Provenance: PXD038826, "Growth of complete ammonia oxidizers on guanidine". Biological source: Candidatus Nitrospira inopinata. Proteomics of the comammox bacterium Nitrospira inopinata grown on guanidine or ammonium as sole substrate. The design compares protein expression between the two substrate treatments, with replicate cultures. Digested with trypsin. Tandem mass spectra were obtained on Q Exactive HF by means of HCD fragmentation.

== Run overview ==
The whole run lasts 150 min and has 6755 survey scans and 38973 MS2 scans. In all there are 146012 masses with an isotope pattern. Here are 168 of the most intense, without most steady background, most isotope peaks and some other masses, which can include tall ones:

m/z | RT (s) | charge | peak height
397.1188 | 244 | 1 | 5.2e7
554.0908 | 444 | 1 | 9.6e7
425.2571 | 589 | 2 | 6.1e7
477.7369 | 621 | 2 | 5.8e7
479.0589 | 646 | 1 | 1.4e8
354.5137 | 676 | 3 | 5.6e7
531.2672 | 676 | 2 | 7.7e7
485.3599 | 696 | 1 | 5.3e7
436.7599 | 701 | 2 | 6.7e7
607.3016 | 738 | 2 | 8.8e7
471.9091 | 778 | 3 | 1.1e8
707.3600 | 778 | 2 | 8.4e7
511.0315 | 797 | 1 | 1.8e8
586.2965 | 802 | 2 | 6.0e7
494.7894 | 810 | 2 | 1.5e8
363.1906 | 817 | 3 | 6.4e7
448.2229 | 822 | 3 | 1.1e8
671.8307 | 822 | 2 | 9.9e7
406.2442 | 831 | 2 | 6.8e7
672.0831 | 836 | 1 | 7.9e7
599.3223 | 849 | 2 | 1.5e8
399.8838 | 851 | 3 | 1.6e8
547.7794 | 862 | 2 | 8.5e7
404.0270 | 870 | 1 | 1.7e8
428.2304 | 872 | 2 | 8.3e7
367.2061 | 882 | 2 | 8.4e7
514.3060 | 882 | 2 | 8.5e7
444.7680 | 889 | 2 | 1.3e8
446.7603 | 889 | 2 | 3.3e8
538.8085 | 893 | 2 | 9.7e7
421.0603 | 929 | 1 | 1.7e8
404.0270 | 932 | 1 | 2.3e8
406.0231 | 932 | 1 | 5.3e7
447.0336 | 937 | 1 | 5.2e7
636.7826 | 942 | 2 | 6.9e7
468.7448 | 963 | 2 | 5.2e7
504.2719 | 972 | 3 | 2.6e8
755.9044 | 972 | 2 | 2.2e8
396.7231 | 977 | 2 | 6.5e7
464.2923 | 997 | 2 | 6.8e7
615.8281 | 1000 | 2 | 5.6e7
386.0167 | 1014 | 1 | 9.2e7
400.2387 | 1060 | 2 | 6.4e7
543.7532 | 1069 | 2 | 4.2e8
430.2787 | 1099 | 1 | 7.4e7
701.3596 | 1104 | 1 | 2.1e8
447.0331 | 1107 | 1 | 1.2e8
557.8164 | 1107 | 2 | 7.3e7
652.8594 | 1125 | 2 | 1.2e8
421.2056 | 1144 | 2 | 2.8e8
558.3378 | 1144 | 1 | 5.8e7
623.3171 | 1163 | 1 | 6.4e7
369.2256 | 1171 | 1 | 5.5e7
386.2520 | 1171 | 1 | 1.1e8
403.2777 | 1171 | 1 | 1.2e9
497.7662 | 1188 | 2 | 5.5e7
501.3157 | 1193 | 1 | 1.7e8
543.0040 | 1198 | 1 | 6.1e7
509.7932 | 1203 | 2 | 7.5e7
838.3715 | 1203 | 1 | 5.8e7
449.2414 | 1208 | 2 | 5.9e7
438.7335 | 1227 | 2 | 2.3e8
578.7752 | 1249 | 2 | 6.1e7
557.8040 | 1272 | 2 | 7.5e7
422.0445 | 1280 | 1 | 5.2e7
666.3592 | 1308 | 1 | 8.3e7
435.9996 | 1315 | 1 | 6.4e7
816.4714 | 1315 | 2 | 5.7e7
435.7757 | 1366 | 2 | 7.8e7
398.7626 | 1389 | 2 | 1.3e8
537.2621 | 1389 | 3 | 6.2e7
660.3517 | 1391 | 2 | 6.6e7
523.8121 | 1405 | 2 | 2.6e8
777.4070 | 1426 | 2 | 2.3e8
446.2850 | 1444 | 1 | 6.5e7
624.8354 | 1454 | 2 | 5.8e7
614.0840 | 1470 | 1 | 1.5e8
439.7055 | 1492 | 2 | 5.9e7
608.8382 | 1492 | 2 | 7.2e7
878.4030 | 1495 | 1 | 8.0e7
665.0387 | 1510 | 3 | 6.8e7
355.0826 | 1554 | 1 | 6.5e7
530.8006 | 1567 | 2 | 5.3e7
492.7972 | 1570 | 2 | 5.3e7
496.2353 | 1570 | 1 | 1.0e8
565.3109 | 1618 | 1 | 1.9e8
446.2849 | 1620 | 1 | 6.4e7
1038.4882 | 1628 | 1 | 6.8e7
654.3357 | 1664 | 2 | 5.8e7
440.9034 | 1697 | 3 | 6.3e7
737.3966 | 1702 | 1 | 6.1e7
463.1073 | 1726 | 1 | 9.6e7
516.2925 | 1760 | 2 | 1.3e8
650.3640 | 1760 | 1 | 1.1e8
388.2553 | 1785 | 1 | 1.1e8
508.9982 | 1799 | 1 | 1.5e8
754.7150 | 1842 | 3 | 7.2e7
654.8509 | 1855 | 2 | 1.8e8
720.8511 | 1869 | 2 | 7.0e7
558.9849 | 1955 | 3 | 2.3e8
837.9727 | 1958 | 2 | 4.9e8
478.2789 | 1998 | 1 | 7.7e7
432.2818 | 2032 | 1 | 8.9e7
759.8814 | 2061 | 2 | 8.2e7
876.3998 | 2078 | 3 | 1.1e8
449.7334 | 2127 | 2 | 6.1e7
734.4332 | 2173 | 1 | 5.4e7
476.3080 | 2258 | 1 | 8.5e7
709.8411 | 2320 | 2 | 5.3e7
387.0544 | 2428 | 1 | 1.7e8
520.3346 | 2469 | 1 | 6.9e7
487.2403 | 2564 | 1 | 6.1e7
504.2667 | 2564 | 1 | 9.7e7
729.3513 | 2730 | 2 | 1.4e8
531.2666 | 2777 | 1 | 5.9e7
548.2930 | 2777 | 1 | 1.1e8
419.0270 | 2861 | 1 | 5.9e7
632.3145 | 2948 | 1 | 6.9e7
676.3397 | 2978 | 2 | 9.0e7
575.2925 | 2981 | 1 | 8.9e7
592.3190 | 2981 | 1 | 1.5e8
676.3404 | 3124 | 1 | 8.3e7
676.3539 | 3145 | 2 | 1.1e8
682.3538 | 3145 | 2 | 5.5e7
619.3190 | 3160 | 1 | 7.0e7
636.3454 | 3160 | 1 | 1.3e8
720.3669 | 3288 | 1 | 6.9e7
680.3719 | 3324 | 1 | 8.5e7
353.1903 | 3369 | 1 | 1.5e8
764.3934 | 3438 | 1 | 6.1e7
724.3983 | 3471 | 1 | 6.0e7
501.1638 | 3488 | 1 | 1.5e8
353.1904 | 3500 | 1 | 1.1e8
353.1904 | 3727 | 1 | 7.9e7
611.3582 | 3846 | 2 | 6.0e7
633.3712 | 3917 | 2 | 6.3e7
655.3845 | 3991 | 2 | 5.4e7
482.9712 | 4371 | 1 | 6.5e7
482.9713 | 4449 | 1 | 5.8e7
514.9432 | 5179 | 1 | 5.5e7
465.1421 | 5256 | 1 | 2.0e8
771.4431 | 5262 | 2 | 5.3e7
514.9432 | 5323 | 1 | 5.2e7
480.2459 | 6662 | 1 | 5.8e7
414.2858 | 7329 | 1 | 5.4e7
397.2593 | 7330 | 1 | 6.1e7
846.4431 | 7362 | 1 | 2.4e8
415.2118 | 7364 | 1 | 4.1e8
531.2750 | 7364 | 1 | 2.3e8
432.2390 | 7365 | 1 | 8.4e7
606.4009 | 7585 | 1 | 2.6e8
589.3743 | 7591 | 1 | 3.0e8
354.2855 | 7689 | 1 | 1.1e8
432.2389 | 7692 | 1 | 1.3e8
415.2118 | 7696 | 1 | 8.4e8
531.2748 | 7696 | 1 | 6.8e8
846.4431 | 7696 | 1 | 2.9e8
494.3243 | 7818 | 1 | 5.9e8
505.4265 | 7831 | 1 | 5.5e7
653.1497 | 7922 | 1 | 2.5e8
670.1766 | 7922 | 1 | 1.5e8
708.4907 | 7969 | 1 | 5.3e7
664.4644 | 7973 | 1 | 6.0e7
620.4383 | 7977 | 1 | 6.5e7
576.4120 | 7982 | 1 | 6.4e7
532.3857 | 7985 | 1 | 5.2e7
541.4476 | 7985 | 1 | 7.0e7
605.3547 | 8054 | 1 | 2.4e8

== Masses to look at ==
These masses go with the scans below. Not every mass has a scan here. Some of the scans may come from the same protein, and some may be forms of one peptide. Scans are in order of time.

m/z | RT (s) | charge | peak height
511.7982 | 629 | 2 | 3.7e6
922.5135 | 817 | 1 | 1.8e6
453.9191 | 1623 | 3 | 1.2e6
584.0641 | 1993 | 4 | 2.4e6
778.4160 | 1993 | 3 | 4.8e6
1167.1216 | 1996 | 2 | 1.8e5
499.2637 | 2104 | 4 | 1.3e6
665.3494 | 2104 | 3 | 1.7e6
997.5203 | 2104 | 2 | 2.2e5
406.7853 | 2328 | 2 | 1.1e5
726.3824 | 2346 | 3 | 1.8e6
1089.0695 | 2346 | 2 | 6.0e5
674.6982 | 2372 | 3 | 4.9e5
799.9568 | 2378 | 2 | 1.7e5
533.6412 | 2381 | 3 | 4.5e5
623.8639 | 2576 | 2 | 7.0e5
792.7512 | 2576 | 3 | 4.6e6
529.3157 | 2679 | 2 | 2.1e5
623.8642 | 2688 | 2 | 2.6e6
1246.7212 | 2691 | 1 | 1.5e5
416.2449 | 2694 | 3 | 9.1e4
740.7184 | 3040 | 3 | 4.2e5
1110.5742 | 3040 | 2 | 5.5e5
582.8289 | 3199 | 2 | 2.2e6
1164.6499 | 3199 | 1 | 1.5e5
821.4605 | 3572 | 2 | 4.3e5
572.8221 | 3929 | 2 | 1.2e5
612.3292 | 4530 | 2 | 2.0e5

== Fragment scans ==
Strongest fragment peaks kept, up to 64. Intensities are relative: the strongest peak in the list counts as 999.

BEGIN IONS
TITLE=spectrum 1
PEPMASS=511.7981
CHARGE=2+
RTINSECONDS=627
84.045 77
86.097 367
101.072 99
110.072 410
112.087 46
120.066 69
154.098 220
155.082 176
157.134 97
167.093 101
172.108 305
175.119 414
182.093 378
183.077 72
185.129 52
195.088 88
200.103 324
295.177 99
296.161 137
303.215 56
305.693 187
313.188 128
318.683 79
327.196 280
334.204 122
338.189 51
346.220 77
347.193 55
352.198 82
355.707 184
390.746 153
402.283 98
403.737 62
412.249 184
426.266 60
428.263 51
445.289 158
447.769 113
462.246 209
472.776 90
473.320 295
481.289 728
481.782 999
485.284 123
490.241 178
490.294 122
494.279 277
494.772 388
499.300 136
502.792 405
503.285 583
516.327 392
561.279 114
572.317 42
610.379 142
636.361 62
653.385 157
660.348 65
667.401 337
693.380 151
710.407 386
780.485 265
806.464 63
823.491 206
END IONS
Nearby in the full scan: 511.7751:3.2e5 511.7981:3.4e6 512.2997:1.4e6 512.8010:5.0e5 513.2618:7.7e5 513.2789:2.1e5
Putative peptide: QALGHAVK(+43.01)R (confidence 90%)
Source protein: Probable cytosol aminopeptidase (pepA, A0A0S4KS88, Candidatus Nitrospira)
Annotation: 175.119 y1, 346.220 y2, 445.289 y3, 516.327 y4, 653.385 y5, 327.196 y5++, 710.407 y6, 355.707 y6++, 823.491 y7, 412.249 y7++, 447.769 y8++, 200.103 b2, 313.188 b3, 428.263 y3-NH3, 499.300 y4-NH3, 636.361 y5-NH3, 318.683 y5-NH3++, 693.380 y6-NH3, 347.193 y6-NH3++, 806.464 y7-NH3, 403.737 y7-NH3++, 182.093 b2-H2O, 183.077 b2-NH3, 295.177 b3-H2O, 296.161 b3-NH3, 352.198 b4-H2O, 490.241 b5-NH3, 561.279 b6-NH3, 660.348 b7-NH3, 101.072 a1, 172.108 a2, 502.792 prec-H2O++, 503.285 prec-NH3++, 157.134 internal AL-CO, 167.093 internal GH-CO, 185.129 internal AL, 195.088 internal GH, 84.045 imm. Q-NH3, 86.097 imm. L/I, 110.072 imm. H, 112.087 imm. R-NH3

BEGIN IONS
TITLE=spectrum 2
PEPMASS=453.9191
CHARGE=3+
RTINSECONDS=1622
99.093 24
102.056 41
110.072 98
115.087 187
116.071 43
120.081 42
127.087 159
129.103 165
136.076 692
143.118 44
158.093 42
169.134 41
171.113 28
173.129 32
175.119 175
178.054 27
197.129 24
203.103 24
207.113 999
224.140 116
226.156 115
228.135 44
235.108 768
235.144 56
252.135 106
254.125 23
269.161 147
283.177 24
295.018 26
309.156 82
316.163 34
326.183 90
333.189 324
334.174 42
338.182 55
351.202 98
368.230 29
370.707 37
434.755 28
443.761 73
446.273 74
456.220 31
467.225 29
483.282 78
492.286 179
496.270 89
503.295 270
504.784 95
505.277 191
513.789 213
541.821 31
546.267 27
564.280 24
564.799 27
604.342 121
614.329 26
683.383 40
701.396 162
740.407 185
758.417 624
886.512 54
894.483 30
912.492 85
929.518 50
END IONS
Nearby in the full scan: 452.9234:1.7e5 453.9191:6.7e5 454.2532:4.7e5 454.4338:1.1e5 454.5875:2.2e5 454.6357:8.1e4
Putative peptide: AYVPK(+43.01)GPTGIGTR (confidence 45%); else (+43.01)-AYVPKGPTGIGTR (confidence 35%)
The site of the modification is ambiguous.
Source protein: Probable cytosol aminopeptidase (pepA, A0A0S4KS88, Candidatus Nitrospira)
Annotation for the leading candidate: 175.119 y1, 333.189 y3, 446.273 y4, 503.295 y5, 604.342 y6, 701.396 y7, 351.202 y7++, 758.417 y8, 929.518 y9, 513.789 y10++, 235.108 b2, 334.174 b3, 158.093 y1-NH3, 683.383 y7-H2O, 740.407 y8-H2O, 370.707 y8-H2O++, 912.492 y9-NH3, 504.784 y10-H2O++, 316.163 b3-H2O, 505.277 b10-H2O++, 207.113 a2, 143.118 internal GI-CO, 169.134 internal VP-CO, 171.113 internal GI, 197.129 internal VP, 228.135 internal GIG, 269.161 internal PK(+43.01), 326.183 internal PK(+43.01)G, 368.230 internal VPK(+43.01), 136.076 imm. Y

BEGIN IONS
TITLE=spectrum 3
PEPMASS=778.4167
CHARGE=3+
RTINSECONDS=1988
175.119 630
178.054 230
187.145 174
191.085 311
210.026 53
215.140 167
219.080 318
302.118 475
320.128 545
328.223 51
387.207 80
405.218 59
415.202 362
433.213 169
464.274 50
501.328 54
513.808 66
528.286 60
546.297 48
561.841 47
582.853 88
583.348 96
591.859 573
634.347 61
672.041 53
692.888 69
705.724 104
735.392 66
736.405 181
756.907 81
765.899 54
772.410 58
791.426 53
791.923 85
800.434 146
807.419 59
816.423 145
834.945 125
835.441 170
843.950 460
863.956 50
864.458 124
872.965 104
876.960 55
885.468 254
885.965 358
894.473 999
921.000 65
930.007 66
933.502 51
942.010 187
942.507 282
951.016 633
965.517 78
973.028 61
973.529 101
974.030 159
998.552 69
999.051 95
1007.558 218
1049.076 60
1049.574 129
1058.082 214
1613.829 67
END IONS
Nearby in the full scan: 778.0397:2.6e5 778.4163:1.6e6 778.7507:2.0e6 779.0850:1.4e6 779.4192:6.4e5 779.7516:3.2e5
Putative peptide: SMTLLTSQSSDVRPLSEGIRR (confidence 99%)
Source protein: Probable cytosol aminopeptidase (pepA, A0A0S4KS88, Candidatus Nitrospira)
Annotation: 175.119 y1, 501.328 y4, 464.274 y8++, 591.859 y10++, 692.888 y12++, 736.405 y13++, 800.434 y14++, 843.950 y15++, 894.473 y16++, 951.016 y17++, 1007.558 y18++, 672.041 y18+++, 1058.082 y19++, 705.724 y19+++, 219.080 b2, 320.128 b3, 433.213 b4, 546.297 b5, 582.853 y10-H2O++, 583.348 y10-NH3++, 791.426 y14-H2O++, 791.923 y14-NH3++, 834.945 y15-H2O++, 835.441 y15-NH3++, 885.468 y16-H2O++, 885.965 y16-NH3++, 942.010 y17-H2O++, 942.507 y17-NH3++, 998.552 y18-H2O++, 999.051 y18-NH3++, 1049.076 y19-H2O++, 1049.574 y19-NH3++, 302.118 b3-H2O, 415.202 b4-H2O, 528.286 b5-H2O, 191.085 a2, 405.218 a4, 772.410 prec-H2O+++, 187.145 internal TL-CO, 215.140 internal TL, 328.223 internal TLL

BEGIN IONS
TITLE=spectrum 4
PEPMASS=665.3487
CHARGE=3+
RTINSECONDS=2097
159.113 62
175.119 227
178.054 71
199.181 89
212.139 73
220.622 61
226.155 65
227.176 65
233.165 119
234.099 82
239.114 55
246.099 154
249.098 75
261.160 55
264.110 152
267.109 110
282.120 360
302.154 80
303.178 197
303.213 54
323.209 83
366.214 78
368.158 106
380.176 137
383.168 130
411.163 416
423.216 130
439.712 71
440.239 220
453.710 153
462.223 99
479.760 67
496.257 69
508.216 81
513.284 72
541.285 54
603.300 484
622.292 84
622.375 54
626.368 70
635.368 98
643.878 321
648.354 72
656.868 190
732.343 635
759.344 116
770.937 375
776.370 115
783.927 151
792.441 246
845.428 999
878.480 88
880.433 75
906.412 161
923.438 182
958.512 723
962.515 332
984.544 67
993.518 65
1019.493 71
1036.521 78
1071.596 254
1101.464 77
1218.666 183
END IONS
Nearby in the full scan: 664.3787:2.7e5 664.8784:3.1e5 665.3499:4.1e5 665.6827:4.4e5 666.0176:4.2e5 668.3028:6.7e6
Putative peptide: GSHEPPK(+43.01)FIILEYHGAR (confidence 90%)
Source protein: Probable cytosol aminopeptidase (pepA, A0A0S4KS88, Candidatus Nitrospira)
Annotation: 175.119 y1, 303.178 y3, 440.239 y4, 220.622 y4++, 603.300 y5, 302.154 y5++, 732.343 y6, 845.428 y7, 423.216 y7++, 958.512 y8, 479.760 y8++, 1071.596 y9, 1218.666 y10, 792.441 y13++, 282.120 b3, 411.163 b4, 508.216 b5, 776.370 b7, 923.438 b8, 462.223 b8++, 1036.521 b9, 783.927 y13-NH3++, 264.110 b3-H2O, 759.344 b7-NH3, 380.176 b7-NH3++, 906.412 b8-NH3, 453.710 b8-NH3++, 1019.493 b9-NH3, 383.168 a4, 199.181 internal II-CO, 227.176 internal II, 233.165 internal FI-CO, 239.114 internal HE-CO, 249.098 internal HE-H2O, 261.160 internal FI, 267.109 internal HE, 366.214 internal PPK(+43.01), 513.284 internal PPK(+43.01)F, 626.368 internal PPK(+43.01)FI

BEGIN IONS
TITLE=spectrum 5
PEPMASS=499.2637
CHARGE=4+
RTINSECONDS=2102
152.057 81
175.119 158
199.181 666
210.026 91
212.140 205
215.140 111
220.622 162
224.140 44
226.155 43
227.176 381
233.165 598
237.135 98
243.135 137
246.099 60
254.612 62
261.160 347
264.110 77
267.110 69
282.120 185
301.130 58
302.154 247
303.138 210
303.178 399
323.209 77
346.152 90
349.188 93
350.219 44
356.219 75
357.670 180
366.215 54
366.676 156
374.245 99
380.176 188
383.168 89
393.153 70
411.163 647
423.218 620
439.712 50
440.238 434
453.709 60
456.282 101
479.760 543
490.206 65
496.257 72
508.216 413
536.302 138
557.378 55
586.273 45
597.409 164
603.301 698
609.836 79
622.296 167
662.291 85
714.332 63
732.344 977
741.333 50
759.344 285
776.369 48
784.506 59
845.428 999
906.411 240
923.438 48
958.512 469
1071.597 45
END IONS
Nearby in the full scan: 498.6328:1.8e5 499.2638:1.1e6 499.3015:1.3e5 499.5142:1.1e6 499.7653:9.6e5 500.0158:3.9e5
Putative peptide: unidentified

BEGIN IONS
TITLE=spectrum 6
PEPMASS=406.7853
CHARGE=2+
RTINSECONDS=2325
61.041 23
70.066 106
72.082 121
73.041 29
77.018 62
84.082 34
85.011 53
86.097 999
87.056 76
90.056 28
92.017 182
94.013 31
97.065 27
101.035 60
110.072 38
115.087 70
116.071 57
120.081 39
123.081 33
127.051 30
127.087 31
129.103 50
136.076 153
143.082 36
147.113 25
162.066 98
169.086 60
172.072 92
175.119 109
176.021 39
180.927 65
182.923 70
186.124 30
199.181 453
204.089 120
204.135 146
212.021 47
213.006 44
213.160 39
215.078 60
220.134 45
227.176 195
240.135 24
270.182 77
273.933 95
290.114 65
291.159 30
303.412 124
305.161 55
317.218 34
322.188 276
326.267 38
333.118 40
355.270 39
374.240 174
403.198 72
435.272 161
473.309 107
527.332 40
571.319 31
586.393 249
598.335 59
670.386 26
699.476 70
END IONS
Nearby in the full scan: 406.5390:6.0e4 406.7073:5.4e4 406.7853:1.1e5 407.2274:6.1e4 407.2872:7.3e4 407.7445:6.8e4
Putative peptide: LLLVGLGK (confidence 99%)
Source protein: Probable cytosol aminopeptidase (pepA, A0A0S4KS88, Candidatus Nitrospira)
Annotation: 147.113 y1, 204.135 y2, 317.218 y3, 374.240 y4, 473.309 y5, 586.393 y6, 699.476 y7, 227.176 b2, 129.103 y1-H2O, 186.124 y2-H2O, 199.181 a2, 213.160 internal LV, 270.182 internal LVG, 72.082 imm. V, 84.082 imm. K-NH3, 86.097 imm. L/I

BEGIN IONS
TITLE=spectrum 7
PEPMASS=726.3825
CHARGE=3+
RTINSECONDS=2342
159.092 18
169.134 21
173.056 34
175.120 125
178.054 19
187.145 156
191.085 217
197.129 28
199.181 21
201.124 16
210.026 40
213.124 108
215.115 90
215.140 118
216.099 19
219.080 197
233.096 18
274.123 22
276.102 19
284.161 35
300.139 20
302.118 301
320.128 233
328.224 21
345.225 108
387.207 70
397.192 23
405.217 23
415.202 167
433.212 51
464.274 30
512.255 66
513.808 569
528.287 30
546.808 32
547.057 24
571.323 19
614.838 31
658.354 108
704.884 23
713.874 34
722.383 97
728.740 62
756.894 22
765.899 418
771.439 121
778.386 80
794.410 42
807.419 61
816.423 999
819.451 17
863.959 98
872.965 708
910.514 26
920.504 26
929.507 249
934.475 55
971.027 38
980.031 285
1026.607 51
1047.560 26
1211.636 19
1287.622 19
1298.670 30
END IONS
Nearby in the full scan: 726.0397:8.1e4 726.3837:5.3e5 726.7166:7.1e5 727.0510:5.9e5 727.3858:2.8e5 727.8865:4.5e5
Against scan 3, the neutral mass is about 156.10 Da lighter. Recurring here: scan 3's b2, b3, b4 and y1. Shifted by that mass, divided by the ion's charge: scan 3's y4 to 345.225 (y3 here), y10++ to 513.808 (y9++ here), y12++ to 614.838 (y11++ here), y13++ to 658.354 (y12++ here), y14++ to 722.383 (y13++ here).
Putative peptide: SMTLLTSQSSDVRPLSEGIR (confidence 99%)
Source protein: Probable cytosol aminopeptidase (pepA, A0A0S4KS88, Candidatus Nitrospira)
Annotation: 175.120 y1, 345.225 y3, 771.439 y7, 464.274 y8++, 1026.607 y9, 513.808 y9++, 571.323 y10++, 614.838 y11++, 658.354 y12++, 722.383 y13++, 765.899 y14++, 816.423 y15++, 872.965 y16++, 929.507 y17++, 980.031 y18++, 219.080 b2, 320.128 b3, 433.212 b4, 910.514 y8-NH3, 1211.636 y11-NH3, 1298.670 y12-NH3, 713.874 y13-NH3++, 756.894 y14-H2O++, 807.419 y15-H2O++, 863.959 y16-H2O++, 920.504 y17-H2O++, 971.027 y18-H2O++, 302.118 b3-H2O, 415.202 b4-H2O, 528.287 b5-H2O, 191.085 a2, 405.217 a4, 187.145 internal TL-CO, 197.129 internal TL-H2O, 201.124 internal LS, 215.140 internal TL, 216.099 internal SQ, 233.096 internal MT, 328.224 internal TLL

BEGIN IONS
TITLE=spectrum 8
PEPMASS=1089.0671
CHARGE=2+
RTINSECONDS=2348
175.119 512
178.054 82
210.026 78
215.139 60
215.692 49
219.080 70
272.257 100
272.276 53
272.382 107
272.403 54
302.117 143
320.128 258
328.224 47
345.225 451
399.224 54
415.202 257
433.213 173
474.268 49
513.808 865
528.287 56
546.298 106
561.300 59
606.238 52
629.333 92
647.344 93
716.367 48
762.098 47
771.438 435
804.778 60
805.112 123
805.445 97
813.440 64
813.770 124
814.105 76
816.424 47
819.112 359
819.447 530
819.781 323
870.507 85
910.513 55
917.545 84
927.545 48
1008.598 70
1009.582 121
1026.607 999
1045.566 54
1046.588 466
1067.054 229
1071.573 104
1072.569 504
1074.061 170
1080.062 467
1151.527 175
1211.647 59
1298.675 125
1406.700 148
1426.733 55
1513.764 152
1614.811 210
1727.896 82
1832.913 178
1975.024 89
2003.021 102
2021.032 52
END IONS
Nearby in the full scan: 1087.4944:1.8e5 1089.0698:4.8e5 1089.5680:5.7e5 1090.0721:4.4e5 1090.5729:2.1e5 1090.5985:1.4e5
Same neutral mass as scan 7, in a different charge state and at about the same time. The peaks in common include that scan's b2, b3, b4, y1, y3, y7, y9 and y15++.
Putative peptide: SMTLLTSQSSDVRPLSEGIR (confidence 99%)
Source protein: Probable cytosol aminopeptidase (pepA, A0A0S4KS88, Candidatus Nitrospira)
Annotation: 175.119 y1, 345.225 y3, 474.268 y4, 561.300 y5, 771.438 y7, 927.545 y8, 1026.607 y9, 816.424 y15++, 219.080 b2, 320.128 b3, 433.213 b4, 546.298 b5, 647.344 b6, 1151.527 b11, 1406.700 b13, 1832.913 b17, 2003.021 b19, 910.513 y8-NH3, 1008.598 y9-H2O, 1009.582 y9-NH3, 1211.647 y11-NH3, 1298.675 y12-NH3, 1426.733 y13-NH3, 1513.764 y14-NH3, 1614.811 y15-NH3, 1727.896 y16-NH3, 302.117 b3-H2O, 415.202 b4-H2O, 528.287 b5-H2O, 629.333 b6-H2O, 716.367 b7-H2O, 1975.024 a19, 1080.062 prec-H2O++, 215.139 internal TL, 328.224 internal TLL

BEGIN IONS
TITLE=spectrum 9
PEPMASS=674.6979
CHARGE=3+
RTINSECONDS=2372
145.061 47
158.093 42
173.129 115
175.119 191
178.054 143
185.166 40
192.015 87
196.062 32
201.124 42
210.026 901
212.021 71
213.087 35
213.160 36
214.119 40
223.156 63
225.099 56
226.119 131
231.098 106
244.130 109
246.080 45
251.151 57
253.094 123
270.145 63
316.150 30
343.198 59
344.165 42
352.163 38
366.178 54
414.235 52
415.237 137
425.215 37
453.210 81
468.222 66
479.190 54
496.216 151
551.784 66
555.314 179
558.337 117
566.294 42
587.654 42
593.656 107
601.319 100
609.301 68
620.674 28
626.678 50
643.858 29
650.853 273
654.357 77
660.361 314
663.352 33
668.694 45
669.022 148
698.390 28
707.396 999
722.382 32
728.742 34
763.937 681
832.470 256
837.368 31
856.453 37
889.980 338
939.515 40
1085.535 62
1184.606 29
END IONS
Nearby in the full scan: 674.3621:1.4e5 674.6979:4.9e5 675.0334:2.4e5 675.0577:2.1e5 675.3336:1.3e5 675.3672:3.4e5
Putative peptide: (+43.01)-TVDHIIVVSADRDAQIAR (confidence 90%)
Source protein: Dephospho-CoA kinase (coaE, A0A0S4KYP4, Candidatus Nitrospira)
Annotation: 175.119 y1, 558.337 y5, 415.237 y7++, 551.784 y10++, 601.319 y11++, 650.853 y12++, 707.396 y13++, 763.937 y14++, 832.470 y15++, 555.314 y15+++, 889.980 y16++, 593.656 y16+++, 939.515 y17++, 626.678 y17+++, 145.061 b1, 244.130 b2, 496.216 b4, 609.301 b5, 722.382 b6, 158.093 y1-NH3, 1085.535 y10-NH3, 1184.606 y11-NH3, 698.390 y13-H2O++, 226.119 b2-H2O, 468.222 a4, 668.694 prec-H2O+++, 669.022 prec-NH3+++, 185.166 internal IV-CO, 213.160 internal IV, 223.156 internal HI-CO, 225.099 internal DH-CO, 251.151 internal HI, 253.094 internal DH, 352.163 internal VDH, 366.178 internal DHI

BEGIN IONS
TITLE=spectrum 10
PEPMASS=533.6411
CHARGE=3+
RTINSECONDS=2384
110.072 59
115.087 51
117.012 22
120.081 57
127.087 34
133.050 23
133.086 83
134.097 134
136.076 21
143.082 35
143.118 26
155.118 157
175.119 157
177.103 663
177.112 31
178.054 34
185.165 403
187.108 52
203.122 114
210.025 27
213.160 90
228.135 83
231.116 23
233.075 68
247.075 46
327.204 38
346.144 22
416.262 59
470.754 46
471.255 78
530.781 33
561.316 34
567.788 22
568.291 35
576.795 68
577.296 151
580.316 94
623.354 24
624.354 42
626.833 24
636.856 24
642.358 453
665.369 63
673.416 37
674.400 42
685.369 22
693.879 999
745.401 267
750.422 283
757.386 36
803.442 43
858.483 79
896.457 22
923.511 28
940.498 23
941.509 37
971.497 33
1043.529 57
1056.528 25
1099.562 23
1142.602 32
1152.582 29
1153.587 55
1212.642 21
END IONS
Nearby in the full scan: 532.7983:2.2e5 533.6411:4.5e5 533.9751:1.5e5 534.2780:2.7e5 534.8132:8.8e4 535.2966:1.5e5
Putative peptide: VLGGIVFRDPEQLR (confidence 99%)
Source protein: Dephospho-CoA kinase (coaE, A0A0S4KYP4, Candidatus Nitrospira)
Annotation: 175.119 y1, 416.262 y3, 642.358 y5, 757.386 y6, 530.781 y8++, 580.316 y9++, 636.856 y10++, 665.369 y11++, 693.879 y12++, 750.422 y13++, 213.160 b2, 327.204 b4, 624.354 y5-H2O, 896.457 y7-NH3, 1043.529 y8-NH3, 1142.602 y9-NH3, 685.369 y12-NH3++, 185.165 a2, 228.135 internal LGG, 120.081 imm. F

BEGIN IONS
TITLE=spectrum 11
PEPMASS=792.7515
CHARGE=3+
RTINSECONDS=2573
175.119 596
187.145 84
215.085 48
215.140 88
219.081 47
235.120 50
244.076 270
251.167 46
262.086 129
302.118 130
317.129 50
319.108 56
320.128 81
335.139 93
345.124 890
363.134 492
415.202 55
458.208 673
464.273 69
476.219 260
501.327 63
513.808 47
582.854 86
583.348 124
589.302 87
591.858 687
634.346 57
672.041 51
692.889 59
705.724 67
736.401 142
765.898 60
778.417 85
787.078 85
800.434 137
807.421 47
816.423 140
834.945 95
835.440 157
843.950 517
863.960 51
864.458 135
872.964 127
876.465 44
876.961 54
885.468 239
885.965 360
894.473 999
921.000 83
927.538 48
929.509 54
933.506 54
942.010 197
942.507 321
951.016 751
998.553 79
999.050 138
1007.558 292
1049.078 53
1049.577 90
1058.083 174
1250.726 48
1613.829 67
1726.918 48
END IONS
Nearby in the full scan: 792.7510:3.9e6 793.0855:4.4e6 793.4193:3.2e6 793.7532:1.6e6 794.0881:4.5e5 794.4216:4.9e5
Compared with scan 3, the neutral mass is about 43.00 Da heavier. Recurring here: scan 3's y14++, y15++, y16++, y17++, y18++, y18+++, y19++ and y19+++. Shifted by that mass: that scan's b2 to 262.086, b3 to 363.134, b4 to 476.219, b5 to 589.302.
Putative peptide: (+43.01)-SMTLLTSQSSDVRPLSEGIRR (confidence 90%)
Source protein: Probable cytosol aminopeptidase (pepA, A0A0S4KS88, Candidatus Nitrospira)
Annotation: 175.119 y1, 501.327 y4, 251.167 y4++, 927.538 y8, 464.273 y8++, 591.858 y10++, 692.889 y12++, 736.401 y13++, 800.434 y14++, 843.950 y15++, 894.473 y16++, 951.016 y17++, 1007.558 y18++, 672.041 y18+++, 1058.083 y19++, 705.724 y19+++, 262.086 b2, 363.134 b3, 476.219 b4, 589.302 b5, 582.854 y10-H2O++, 583.348 y10-NH3++, 834.945 y15-H2O++, 835.440 y15-NH3++, 885.468 y16-H2O++, 885.965 y16-NH3++, 942.010 y17-H2O++, 942.507 y17-NH3++, 998.553 y18-H2O++, 999.050 y18-NH3++, 1049.078 y19-H2O++, 1049.577 y19-NH3++, 244.076 b2-H2O, 345.124 b3-H2O, 458.208 b4-H2O, 335.139 a3, 787.078 prec-NH3+++, 187.145 internal TL-CO, 215.140 internal TL

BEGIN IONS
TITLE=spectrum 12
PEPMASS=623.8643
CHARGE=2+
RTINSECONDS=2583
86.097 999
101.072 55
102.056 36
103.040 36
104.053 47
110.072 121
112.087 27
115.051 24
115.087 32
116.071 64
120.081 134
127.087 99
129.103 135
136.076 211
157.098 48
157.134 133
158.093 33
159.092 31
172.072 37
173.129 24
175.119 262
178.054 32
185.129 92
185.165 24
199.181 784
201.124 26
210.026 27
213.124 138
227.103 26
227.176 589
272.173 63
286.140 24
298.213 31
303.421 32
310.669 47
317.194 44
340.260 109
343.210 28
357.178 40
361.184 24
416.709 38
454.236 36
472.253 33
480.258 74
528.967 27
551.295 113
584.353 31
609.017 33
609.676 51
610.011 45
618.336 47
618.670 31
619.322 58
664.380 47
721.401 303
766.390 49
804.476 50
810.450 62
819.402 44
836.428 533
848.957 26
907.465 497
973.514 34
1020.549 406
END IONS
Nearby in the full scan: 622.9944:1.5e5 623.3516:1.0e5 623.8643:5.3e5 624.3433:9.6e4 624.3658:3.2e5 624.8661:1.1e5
Putative peptide: LILADGLAYAAR (confidence 99%)
Source protein: Probable cytosol aminopeptidase (pepA, A0A0S4KS88, Candidatus Nitrospira)
Annotation: 175.119 y1, 317.194 y3, 480.258 y4, 551.295 y5, 664.380 y6, 721.401 y7, 836.428 y8, 907.465 y9, 454.236 y9++, 1020.549 y10, 227.176 b2, 340.260 b3, 158.093 y1-NH3, 819.402 y8-NH3, 199.181 a2, 157.134 internal LA-CO, 185.129 internal LA, 286.140 internal DGL, 298.213 internal ILA, 357.178 internal LADG, 86.097 imm. L/I, 112.087 imm. R-NH3, 136.076 imm. Y
Probable co-eluting peptide: QRVVTPEYMFFEAPR [z=3] - 272.173 y2, 343.210 y3, 472.253 y4, 584.353 b5, 619.322 y5, 766.390 y6, 810.450 b7, 973.514 b8

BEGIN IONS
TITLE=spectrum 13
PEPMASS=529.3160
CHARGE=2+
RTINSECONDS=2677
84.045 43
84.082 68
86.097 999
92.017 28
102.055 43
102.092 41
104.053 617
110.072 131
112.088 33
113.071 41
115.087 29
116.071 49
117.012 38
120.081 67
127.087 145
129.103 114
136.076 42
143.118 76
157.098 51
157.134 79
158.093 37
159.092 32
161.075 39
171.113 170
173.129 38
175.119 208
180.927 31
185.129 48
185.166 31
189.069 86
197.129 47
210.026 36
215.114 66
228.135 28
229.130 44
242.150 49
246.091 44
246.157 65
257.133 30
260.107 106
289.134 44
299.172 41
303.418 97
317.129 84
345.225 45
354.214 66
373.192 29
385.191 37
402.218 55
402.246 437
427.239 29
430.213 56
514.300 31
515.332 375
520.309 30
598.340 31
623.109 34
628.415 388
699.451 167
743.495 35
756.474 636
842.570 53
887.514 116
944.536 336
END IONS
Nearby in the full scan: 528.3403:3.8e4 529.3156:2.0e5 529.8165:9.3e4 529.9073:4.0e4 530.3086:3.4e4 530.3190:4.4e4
Putative peptide: LGMGALLGVAR (confidence 99%)
Source protein: Probable cytosol aminopeptidase (pepA, A0A0S4KS88, Candidatus Nitrospira)
Annotation: 175.119 y1, 246.157 y2, 345.225 y3, 402.246 y4, 515.332 y5, 628.415 y6, 699.451 y7, 756.474 y8, 887.514 y9, 944.536 y10, 171.113 b2, 430.213 b5, 158.093 y1-NH3, 229.130 y2-NH3, 143.118 a2, 402.218 a5, 520.309 prec-H2O++, 129.103 internal GV-CO, 157.098 internal GV, 157.134 internal AL-CO, 161.075 internal GM-CO, 185.129 internal AL, 189.069 internal GM, 228.135 internal GVA, 242.150 internal GAL, 246.091 internal GMG, 260.107 internal MGA, 317.129 internal GMGA, 373.192 internal MGAL, 86.097 imm. L/I, 104.053 imm. M, 112.088 imm. R-NH3

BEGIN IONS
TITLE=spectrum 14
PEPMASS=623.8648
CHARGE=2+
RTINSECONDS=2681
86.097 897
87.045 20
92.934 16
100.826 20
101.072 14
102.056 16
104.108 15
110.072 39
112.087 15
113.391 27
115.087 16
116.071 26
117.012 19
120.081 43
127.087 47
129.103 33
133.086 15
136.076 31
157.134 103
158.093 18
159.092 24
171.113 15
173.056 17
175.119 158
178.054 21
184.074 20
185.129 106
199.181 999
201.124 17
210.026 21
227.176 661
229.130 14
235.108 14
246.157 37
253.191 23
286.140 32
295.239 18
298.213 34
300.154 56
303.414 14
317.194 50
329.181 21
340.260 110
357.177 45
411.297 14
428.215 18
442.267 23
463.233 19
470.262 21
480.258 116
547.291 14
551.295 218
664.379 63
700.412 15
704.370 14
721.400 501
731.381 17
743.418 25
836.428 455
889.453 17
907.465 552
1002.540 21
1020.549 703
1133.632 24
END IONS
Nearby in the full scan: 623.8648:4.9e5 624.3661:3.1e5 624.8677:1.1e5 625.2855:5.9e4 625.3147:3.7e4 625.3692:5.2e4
Same precursor as scan 12, but 2 min later. Shared peaks include scan 12's y3, y4, y5, y6, y7, y8, y9 and y10.
Putative peptide: LILADGLAYAAR (confidence 99%)
Source protein: Probable cytosol aminopeptidase (pepA, A0A0S4KS88, Candidatus Nitrospira)
Annotation: 175.119 y1, 246.157 y2, 317.194 y3, 480.258 y4, 551.295 y5, 664.379 y6, 721.400 y7, 836.428 y8, 907.465 y9, 1020.549 y10, 1133.632 y11, 227.176 b2, 340.260 b3, 411.297 b4, 158.093 y1-NH3, 229.130 y2-NH3, 463.233 y4-NH3, 704.370 y7-NH3, 889.453 y9-H2O, 1002.540 y10-H2O, 199.181 a2, 157.134 internal LA-CO, 171.113 internal GL, 173.056 internal DG, 185.129 internal LA, 235.108 internal AY, 286.140 internal DGL, 298.213 internal ILA, 300.154 internal LAD, 357.177 internal LADG, 86.097 imm. L/I, 112.087 imm. R-NH3, 136.076 imm. Y

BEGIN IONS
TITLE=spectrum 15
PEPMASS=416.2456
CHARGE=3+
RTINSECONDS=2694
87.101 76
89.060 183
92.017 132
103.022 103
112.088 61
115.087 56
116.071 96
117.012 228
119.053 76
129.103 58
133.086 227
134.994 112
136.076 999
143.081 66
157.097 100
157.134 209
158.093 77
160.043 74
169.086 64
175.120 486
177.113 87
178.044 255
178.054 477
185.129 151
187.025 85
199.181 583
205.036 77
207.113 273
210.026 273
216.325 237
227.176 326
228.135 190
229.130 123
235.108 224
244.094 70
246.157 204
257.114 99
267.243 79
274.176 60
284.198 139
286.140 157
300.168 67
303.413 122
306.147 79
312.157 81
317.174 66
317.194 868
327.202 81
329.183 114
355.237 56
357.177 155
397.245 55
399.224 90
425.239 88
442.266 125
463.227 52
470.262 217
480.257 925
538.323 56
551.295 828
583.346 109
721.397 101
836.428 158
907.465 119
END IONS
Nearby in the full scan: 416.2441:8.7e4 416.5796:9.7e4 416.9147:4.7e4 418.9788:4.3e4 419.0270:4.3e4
Same neutral mass as scan 14, at another charge and at about the same time. Shared peaks include that scan's y1, y2, y3, y4, y5, y7, y8 and y9.
Putative peptide: LILADGLAYAAR (confidence 99%)
Source protein: Probable cytosol aminopeptidase (pepA, A0A0S4KS88, Candidatus Nitrospira)
Annotation: 175.120 y1, 246.157 y2, 317.194 y3, 480.257 y4, 551.295 y5, 721.397 y7, 836.428 y8, 907.465 y9, 227.176 b2, 583.346 b6, 158.093 y1-NH3, 229.130 y2-NH3, 300.168 y3-NH3, 463.227 y4-NH3, 199.181 a2, 115.087 internal AA-CO, 143.081 internal AA, 157.134 internal LA-CO, 185.129 internal LA, 207.113 internal AY-CO, 235.108 internal AY, 244.094 internal ADG, 286.140 internal DGL, 306.147 internal AYA, 357.177 internal LADG, 112.088 imm. R-NH3, 136.076 imm. Y

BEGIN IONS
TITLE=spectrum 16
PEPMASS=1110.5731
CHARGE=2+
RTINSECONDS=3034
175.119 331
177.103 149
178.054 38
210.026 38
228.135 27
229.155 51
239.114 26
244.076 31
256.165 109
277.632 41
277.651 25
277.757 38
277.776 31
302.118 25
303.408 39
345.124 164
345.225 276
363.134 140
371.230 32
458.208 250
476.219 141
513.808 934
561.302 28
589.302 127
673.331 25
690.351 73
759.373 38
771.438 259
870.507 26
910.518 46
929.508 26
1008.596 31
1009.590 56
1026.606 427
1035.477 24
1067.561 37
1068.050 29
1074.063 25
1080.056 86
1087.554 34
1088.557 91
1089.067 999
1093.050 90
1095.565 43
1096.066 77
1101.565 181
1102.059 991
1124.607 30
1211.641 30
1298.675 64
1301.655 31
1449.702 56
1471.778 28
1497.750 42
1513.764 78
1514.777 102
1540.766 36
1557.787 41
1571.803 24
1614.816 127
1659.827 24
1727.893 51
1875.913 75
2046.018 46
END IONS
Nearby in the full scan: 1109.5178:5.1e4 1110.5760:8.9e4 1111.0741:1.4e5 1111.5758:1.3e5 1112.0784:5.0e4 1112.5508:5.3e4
Putative peptide: (+43.01)-SMTLLTSQSSDVRPLSEGIR (confidence 40%)
Source protein: Probable cytosol aminopeptidase (pepA, A0A0S4KS88, Candidatus Nitrospira), if the peptide is right
Annotation: 175.119 y1, 345.225 y3, 561.302 y5, 771.438 y7, 1026.606 y9, 929.508 y17++, 363.134 b3, 476.219 b4, 589.302 b5, 690.351 b6, 1449.702 b13, 1659.827 b15, 1875.913 b17, 2046.018 b19, 910.518 y8-NH3, 1008.596 y9-H2O, 1009.590 y9-NH3, 1124.607 y10-NH3, 1211.641 y11-NH3, 1298.675 y12-NH3, 1513.764 y14-NH3, 1614.816 y15-NH3, 1727.893 y16-NH3, 244.076 b2-H2O, 345.124 b3-H2O, 458.208 b4-H2O, 759.373 b7-H2O, 1101.565 prec-H2O++, 1102.059 prec-NH3++, 1514.777 y14-NH3 iso1

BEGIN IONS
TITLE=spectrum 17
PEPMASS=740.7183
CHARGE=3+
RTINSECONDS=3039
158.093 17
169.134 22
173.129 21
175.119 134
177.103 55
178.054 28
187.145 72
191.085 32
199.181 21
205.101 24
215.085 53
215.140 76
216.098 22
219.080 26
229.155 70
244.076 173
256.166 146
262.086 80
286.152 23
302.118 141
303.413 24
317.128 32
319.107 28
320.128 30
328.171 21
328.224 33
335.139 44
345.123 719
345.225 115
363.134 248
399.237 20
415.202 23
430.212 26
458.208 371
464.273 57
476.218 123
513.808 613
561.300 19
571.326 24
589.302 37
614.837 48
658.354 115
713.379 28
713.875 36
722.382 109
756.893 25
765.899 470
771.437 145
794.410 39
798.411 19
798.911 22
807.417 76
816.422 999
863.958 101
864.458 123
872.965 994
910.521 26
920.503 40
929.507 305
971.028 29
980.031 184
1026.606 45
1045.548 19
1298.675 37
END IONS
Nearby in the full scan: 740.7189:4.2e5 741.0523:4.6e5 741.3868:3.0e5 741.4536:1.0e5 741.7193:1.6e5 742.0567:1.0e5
Compared with scan 7, the neutral mass is about 43.01 Da heavier. The peaks in common include scan 7's y11++, y12++, y13++, y14++, y15++, y16++, y17++ and y18++. Moved by the same mass: scan 7's b2 to 262.086, b3 to 363.134, b4 to 476.218.
Putative peptide: (+43.01)-SMTLLTSQSSDVRPLSEGIR (confidence 90%)
Source protein: Probable cytosol aminopeptidase (pepA, A0A0S4KS88, Candidatus Nitrospira)
Annotation: 175.119 y1, 345.225 y3, 561.300 y5, 771.437 y7, 464.273 y8++, 1026.606 y9, 513.808 y9++, 571.326 y10++, 614.837 y11++, 658.354 y12++, 722.382 y13++, 765.899 y14++, 816.422 y15++, 872.965 y16++, 929.507 y17++, 980.031 y18++, 1045.548 y19++, 262.086 b2, 363.134 b3, 476.218 b4, 589.302 b5, 158.093 y1-NH3, 910.521 y8-NH3, 1298.675 y12-NH3, 713.379 y13-H2O++, 713.875 y13-NH3++, 756.893 y14-H2O++, 807.417 y15-H2O++, 863.958 y16-H2O++, 864.458 y16-NH3++, 920.503 y17-H2O++, 971.028 y18-H2O++, 244.076 b2-H2O, 345.123 b3-H2O, 458.208 b4-H2O, 335.139 a3, 187.145 internal TL-CO, 215.140 internal TL, 216.098 internal SQ, 328.224 internal TLL

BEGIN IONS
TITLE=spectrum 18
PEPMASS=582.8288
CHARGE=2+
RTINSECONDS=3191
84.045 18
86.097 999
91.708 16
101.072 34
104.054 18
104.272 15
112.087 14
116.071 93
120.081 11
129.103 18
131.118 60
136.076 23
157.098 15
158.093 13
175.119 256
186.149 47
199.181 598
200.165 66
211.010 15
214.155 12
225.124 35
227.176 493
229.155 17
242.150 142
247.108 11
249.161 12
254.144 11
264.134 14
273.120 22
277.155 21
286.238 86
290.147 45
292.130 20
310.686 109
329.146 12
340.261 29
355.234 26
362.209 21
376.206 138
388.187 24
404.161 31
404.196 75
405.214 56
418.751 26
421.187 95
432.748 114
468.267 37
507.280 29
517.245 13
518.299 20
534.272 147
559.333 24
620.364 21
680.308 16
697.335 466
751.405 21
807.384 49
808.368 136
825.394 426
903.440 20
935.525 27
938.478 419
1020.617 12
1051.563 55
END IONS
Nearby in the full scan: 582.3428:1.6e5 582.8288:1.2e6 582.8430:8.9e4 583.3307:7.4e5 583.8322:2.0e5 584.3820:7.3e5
Putative peptide: LLIQYLMDR (confidence 99%)
Source protein: Probable cytosol aminopeptidase (pepA, A0A0S4KS88, Candidatus Nitrospira)
Annotation: 175.119 y1, 290.147 y2, 421.187 y3, 534.272 y4, 697.335 y5, 825.394 y6, 938.478 y7, 1051.563 y8, 227.176 b2, 340.261 b3, 158.093 y1-NH3, 273.120 y2-NH3, 404.161 y3-NH3, 517.245 y4-NH3, 680.308 y5-NH3, 807.384 y6-H2O, 808.368 y6-NH3, 404.196 y6-H2O++, 199.181 a2, 214.155 internal IQ-CO, 242.150 internal IQ, 249.161 internal YL-CO, 264.134 internal QY-CO, 277.155 internal YL, 292.130 internal QY, 355.234 internal LIQ, 405.214 internal IQY, 518.299 internal LIQY, 84.045 imm. Q-NH3, 86.097 imm. L/I, 101.072 imm. Q, 104.054 imm. M, 112.087 imm. R-NH3, 136.076 imm. Y

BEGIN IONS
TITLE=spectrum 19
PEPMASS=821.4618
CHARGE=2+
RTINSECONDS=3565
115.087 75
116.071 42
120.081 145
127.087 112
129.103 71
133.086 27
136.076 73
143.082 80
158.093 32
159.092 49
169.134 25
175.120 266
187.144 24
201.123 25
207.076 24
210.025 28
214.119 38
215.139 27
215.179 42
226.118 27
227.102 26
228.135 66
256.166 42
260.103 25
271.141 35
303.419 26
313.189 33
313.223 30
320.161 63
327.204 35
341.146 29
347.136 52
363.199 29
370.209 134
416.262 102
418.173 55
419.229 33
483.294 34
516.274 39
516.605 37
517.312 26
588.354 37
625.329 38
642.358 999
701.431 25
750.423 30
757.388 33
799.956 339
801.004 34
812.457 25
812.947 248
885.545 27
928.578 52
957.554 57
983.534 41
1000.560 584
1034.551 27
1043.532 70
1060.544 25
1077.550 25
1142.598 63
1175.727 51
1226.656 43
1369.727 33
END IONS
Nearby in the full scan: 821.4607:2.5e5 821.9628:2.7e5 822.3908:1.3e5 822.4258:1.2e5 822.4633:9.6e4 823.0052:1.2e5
Relative to scan 10, the neutral mass is about 43.01 Da heavier. Shared peaks include that scan's y1, y3, y5, y6 and y13++. Shifted by that mass: scan 10's b2 to 256.166, b4 to 370.209.
Putative peptide: (+43.01)-VLGGIVFRDPEQLR (confidence 90%)
Source protein: Dephospho-CoA kinase (coaE, A0A0S4KYP4, Candidatus Nitrospira)
Annotation: 175.120 y1, 416.262 y3, 642.358 y5, 757.388 y6, 750.423 y13++, 143.082 b1, 256.166 b2, 313.189 b3, 370.209 b4, 483.294 b5, 1000.560 b9, 1226.656 b11, 158.093 y1-NH3, 625.329 y5-NH3, 1043.532 y8-NH3, 1142.598 y9-NH3, 1369.727 y12-NH3, 983.534 b9-NH3, 115.087 a1, 812.457 prec-H2O++, 812.947 prec-NH3++, 227.102 internal PE, 228.135 internal LGG, 327.204 internal GGIV, 120.081 imm. F

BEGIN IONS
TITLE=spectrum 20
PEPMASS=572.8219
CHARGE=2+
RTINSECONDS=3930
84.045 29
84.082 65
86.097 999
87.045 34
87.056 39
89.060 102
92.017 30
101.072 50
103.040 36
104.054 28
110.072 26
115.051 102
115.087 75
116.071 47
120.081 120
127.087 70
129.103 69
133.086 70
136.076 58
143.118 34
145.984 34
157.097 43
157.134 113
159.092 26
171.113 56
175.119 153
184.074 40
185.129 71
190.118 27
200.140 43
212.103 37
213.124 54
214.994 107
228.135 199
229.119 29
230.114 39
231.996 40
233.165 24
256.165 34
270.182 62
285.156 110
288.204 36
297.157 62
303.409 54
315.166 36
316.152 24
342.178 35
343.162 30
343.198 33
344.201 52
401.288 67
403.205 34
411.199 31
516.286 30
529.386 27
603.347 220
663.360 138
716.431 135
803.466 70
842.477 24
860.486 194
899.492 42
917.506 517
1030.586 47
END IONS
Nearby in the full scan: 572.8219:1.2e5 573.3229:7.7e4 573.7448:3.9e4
Putative peptide: (+43.01)-ALGGSISDLLR (confidence 80%)
Source protein: Probable cytosol aminopeptidase (pepA, A0A0S4KS88, Candidatus Nitrospira), if the peptide is right
Annotation: 175.119 y1, 288.204 y2, 401.288 y3, 603.347 y5, 716.431 y6, 803.466 y7, 860.486 y8, 917.506 y9, 1030.586 y10, 115.051 b1, 228.135 b2, 285.156 b3, 342.178 b4, 842.477 y8-H2O, 899.492 y9-H2O, 411.199 b5-H2O, 87.056 a1, 200.140 a2, 143.118 internal LG-CO, 171.113 internal LG, 229.119 internal DL, 315.166 internal LGGS, 316.152 internal ISD, 86.097 imm. L/I

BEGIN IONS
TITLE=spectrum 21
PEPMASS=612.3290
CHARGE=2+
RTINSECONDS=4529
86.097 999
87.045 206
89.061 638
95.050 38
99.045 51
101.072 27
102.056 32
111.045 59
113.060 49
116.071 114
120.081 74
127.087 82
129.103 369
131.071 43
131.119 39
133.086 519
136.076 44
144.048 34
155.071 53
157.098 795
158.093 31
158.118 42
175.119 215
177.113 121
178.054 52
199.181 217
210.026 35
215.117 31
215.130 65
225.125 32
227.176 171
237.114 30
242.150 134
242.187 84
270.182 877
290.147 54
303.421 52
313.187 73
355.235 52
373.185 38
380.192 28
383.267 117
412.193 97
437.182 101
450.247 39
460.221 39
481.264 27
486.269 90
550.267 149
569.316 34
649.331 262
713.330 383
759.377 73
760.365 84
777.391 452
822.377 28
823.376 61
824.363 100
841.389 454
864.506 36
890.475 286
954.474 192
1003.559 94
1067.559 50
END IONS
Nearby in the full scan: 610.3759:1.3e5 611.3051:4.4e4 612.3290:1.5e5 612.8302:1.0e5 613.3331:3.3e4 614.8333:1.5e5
Putative peptide: (+43.01)-LLIQYLM(+15.99)DR (confidence 90%)
Source protein: Probable cytosol aminopeptidase (pepA, A0A0S4KS88, Candidatus Nitrospira)
Annotation: 175.119 y1, 290.147 y2, 437.182 y3, 550.267 y4, 713.330 y5, 841.389 y6, 954.474 y7, 1067.559 y8, 157.098 b1, 270.182 b2, 383.267 b3, 158.093 y1-NH3, 373.185 y3-CH4SO, 486.269 y4-CH4SO, 649.331 y5-CH4SO, 777.391 y6-CH4SO, 823.376 y6-H2O, 824.363 y6-NH3, 412.193 y6-H2O++, 890.475 y7-CH4SO, 1003.559 y8-CH4SO, 129.103 a1, 242.187 a2, 199.181 internal LI-CO, 227.176 internal LI, 242.150 internal IQ, 355.235 internal LIQ, 86.097 imm. L/I, 101.072 imm. Q, 136.076 imm. Y

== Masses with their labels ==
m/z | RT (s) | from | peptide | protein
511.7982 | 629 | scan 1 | QALGHAVK(+43.01)R | pepA
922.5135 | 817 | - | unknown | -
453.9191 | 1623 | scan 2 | AYVPK(+43.01)GPTGIGTR (site uncertain) | pepA
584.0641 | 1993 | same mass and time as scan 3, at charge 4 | SMTLLTSQSSDVRPLSEGIRR | pepA
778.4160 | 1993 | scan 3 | SMTLLTSQSSDVRPLSEGIRR | pepA
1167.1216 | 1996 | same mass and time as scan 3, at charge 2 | SMTLLTSQSSDVRPLSEGIRR | pepA
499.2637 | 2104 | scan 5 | unknown | -
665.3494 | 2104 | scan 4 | GSHEPPK(+43.01)FIILEYHGAR | pepA
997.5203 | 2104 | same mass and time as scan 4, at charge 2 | GSHEPPK(+43.01)FIILEYHGAR | pepA
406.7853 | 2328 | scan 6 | LLLVGLGK | pepA
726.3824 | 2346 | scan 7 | SMTLLTSQSSDVRPLSEGIR | pepA
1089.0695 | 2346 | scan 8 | SMTLLTSQSSDVRPLSEGIR | pepA
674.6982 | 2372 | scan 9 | (+43.01)-TVDHIIVVSADRDAQIAR | coaE
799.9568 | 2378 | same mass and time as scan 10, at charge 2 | VLGGIVFRDPEQLR | coaE
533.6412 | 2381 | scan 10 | VLGGIVFRDPEQLR | coaE
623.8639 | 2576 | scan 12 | LILADGLAYAAR | pepA
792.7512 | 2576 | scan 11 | (+43.01)-SMTLLTSQSSDVRPLSEGIRR | pepA
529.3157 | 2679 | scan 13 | LGMGALLGVAR | pepA
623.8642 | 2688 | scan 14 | LILADGLAYAAR | pepA
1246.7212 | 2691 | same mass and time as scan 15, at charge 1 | LILADGLAYAAR | pepA
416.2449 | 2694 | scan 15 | LILADGLAYAAR | pepA
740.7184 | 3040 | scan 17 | (+43.01)-SMTLLTSQSSDVRPLSEGIR | pepA
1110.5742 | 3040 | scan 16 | (+43.01)-SMTLLTSQSSDVRPLSEGIR (only a guess) | pepA, if the peptide is right
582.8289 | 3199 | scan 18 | LLIQYLMDR | pepA
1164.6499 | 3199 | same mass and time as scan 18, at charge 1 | LLIQYLMDR | pepA
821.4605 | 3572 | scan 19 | (+43.01)-VLGGIVFRDPEQLR | coaE
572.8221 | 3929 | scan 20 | (+43.01)-ALGGSISDLLR (uncertain) | pepA, if the peptide is right
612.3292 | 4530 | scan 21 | (+43.01)-LLIQYLM(+15.99)DR | pepA

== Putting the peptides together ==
- Scans 1, 2, 3, 4, 6, 7, 8, 11, 12, 13, 14, 15, 17, 18 and 21: 9 peptides of Probable cytosol aminopeptidase (pepA, A0A0S4KS88, Candidatus Nitrospira). These scans cover residues 77-84, 95-103, 159-179, 232-259, 358-369 and 480-501 of its 503 residues. Scans 16 and 20 may belong here too.
- Scans 9, 10 and 19: 2 peptides of Dephospho-CoA kinase (coaE, A0A0S4KYP4, Candidatus Nitrospira). These scans cover residues 72-85 and 130-147 of its 204 residues.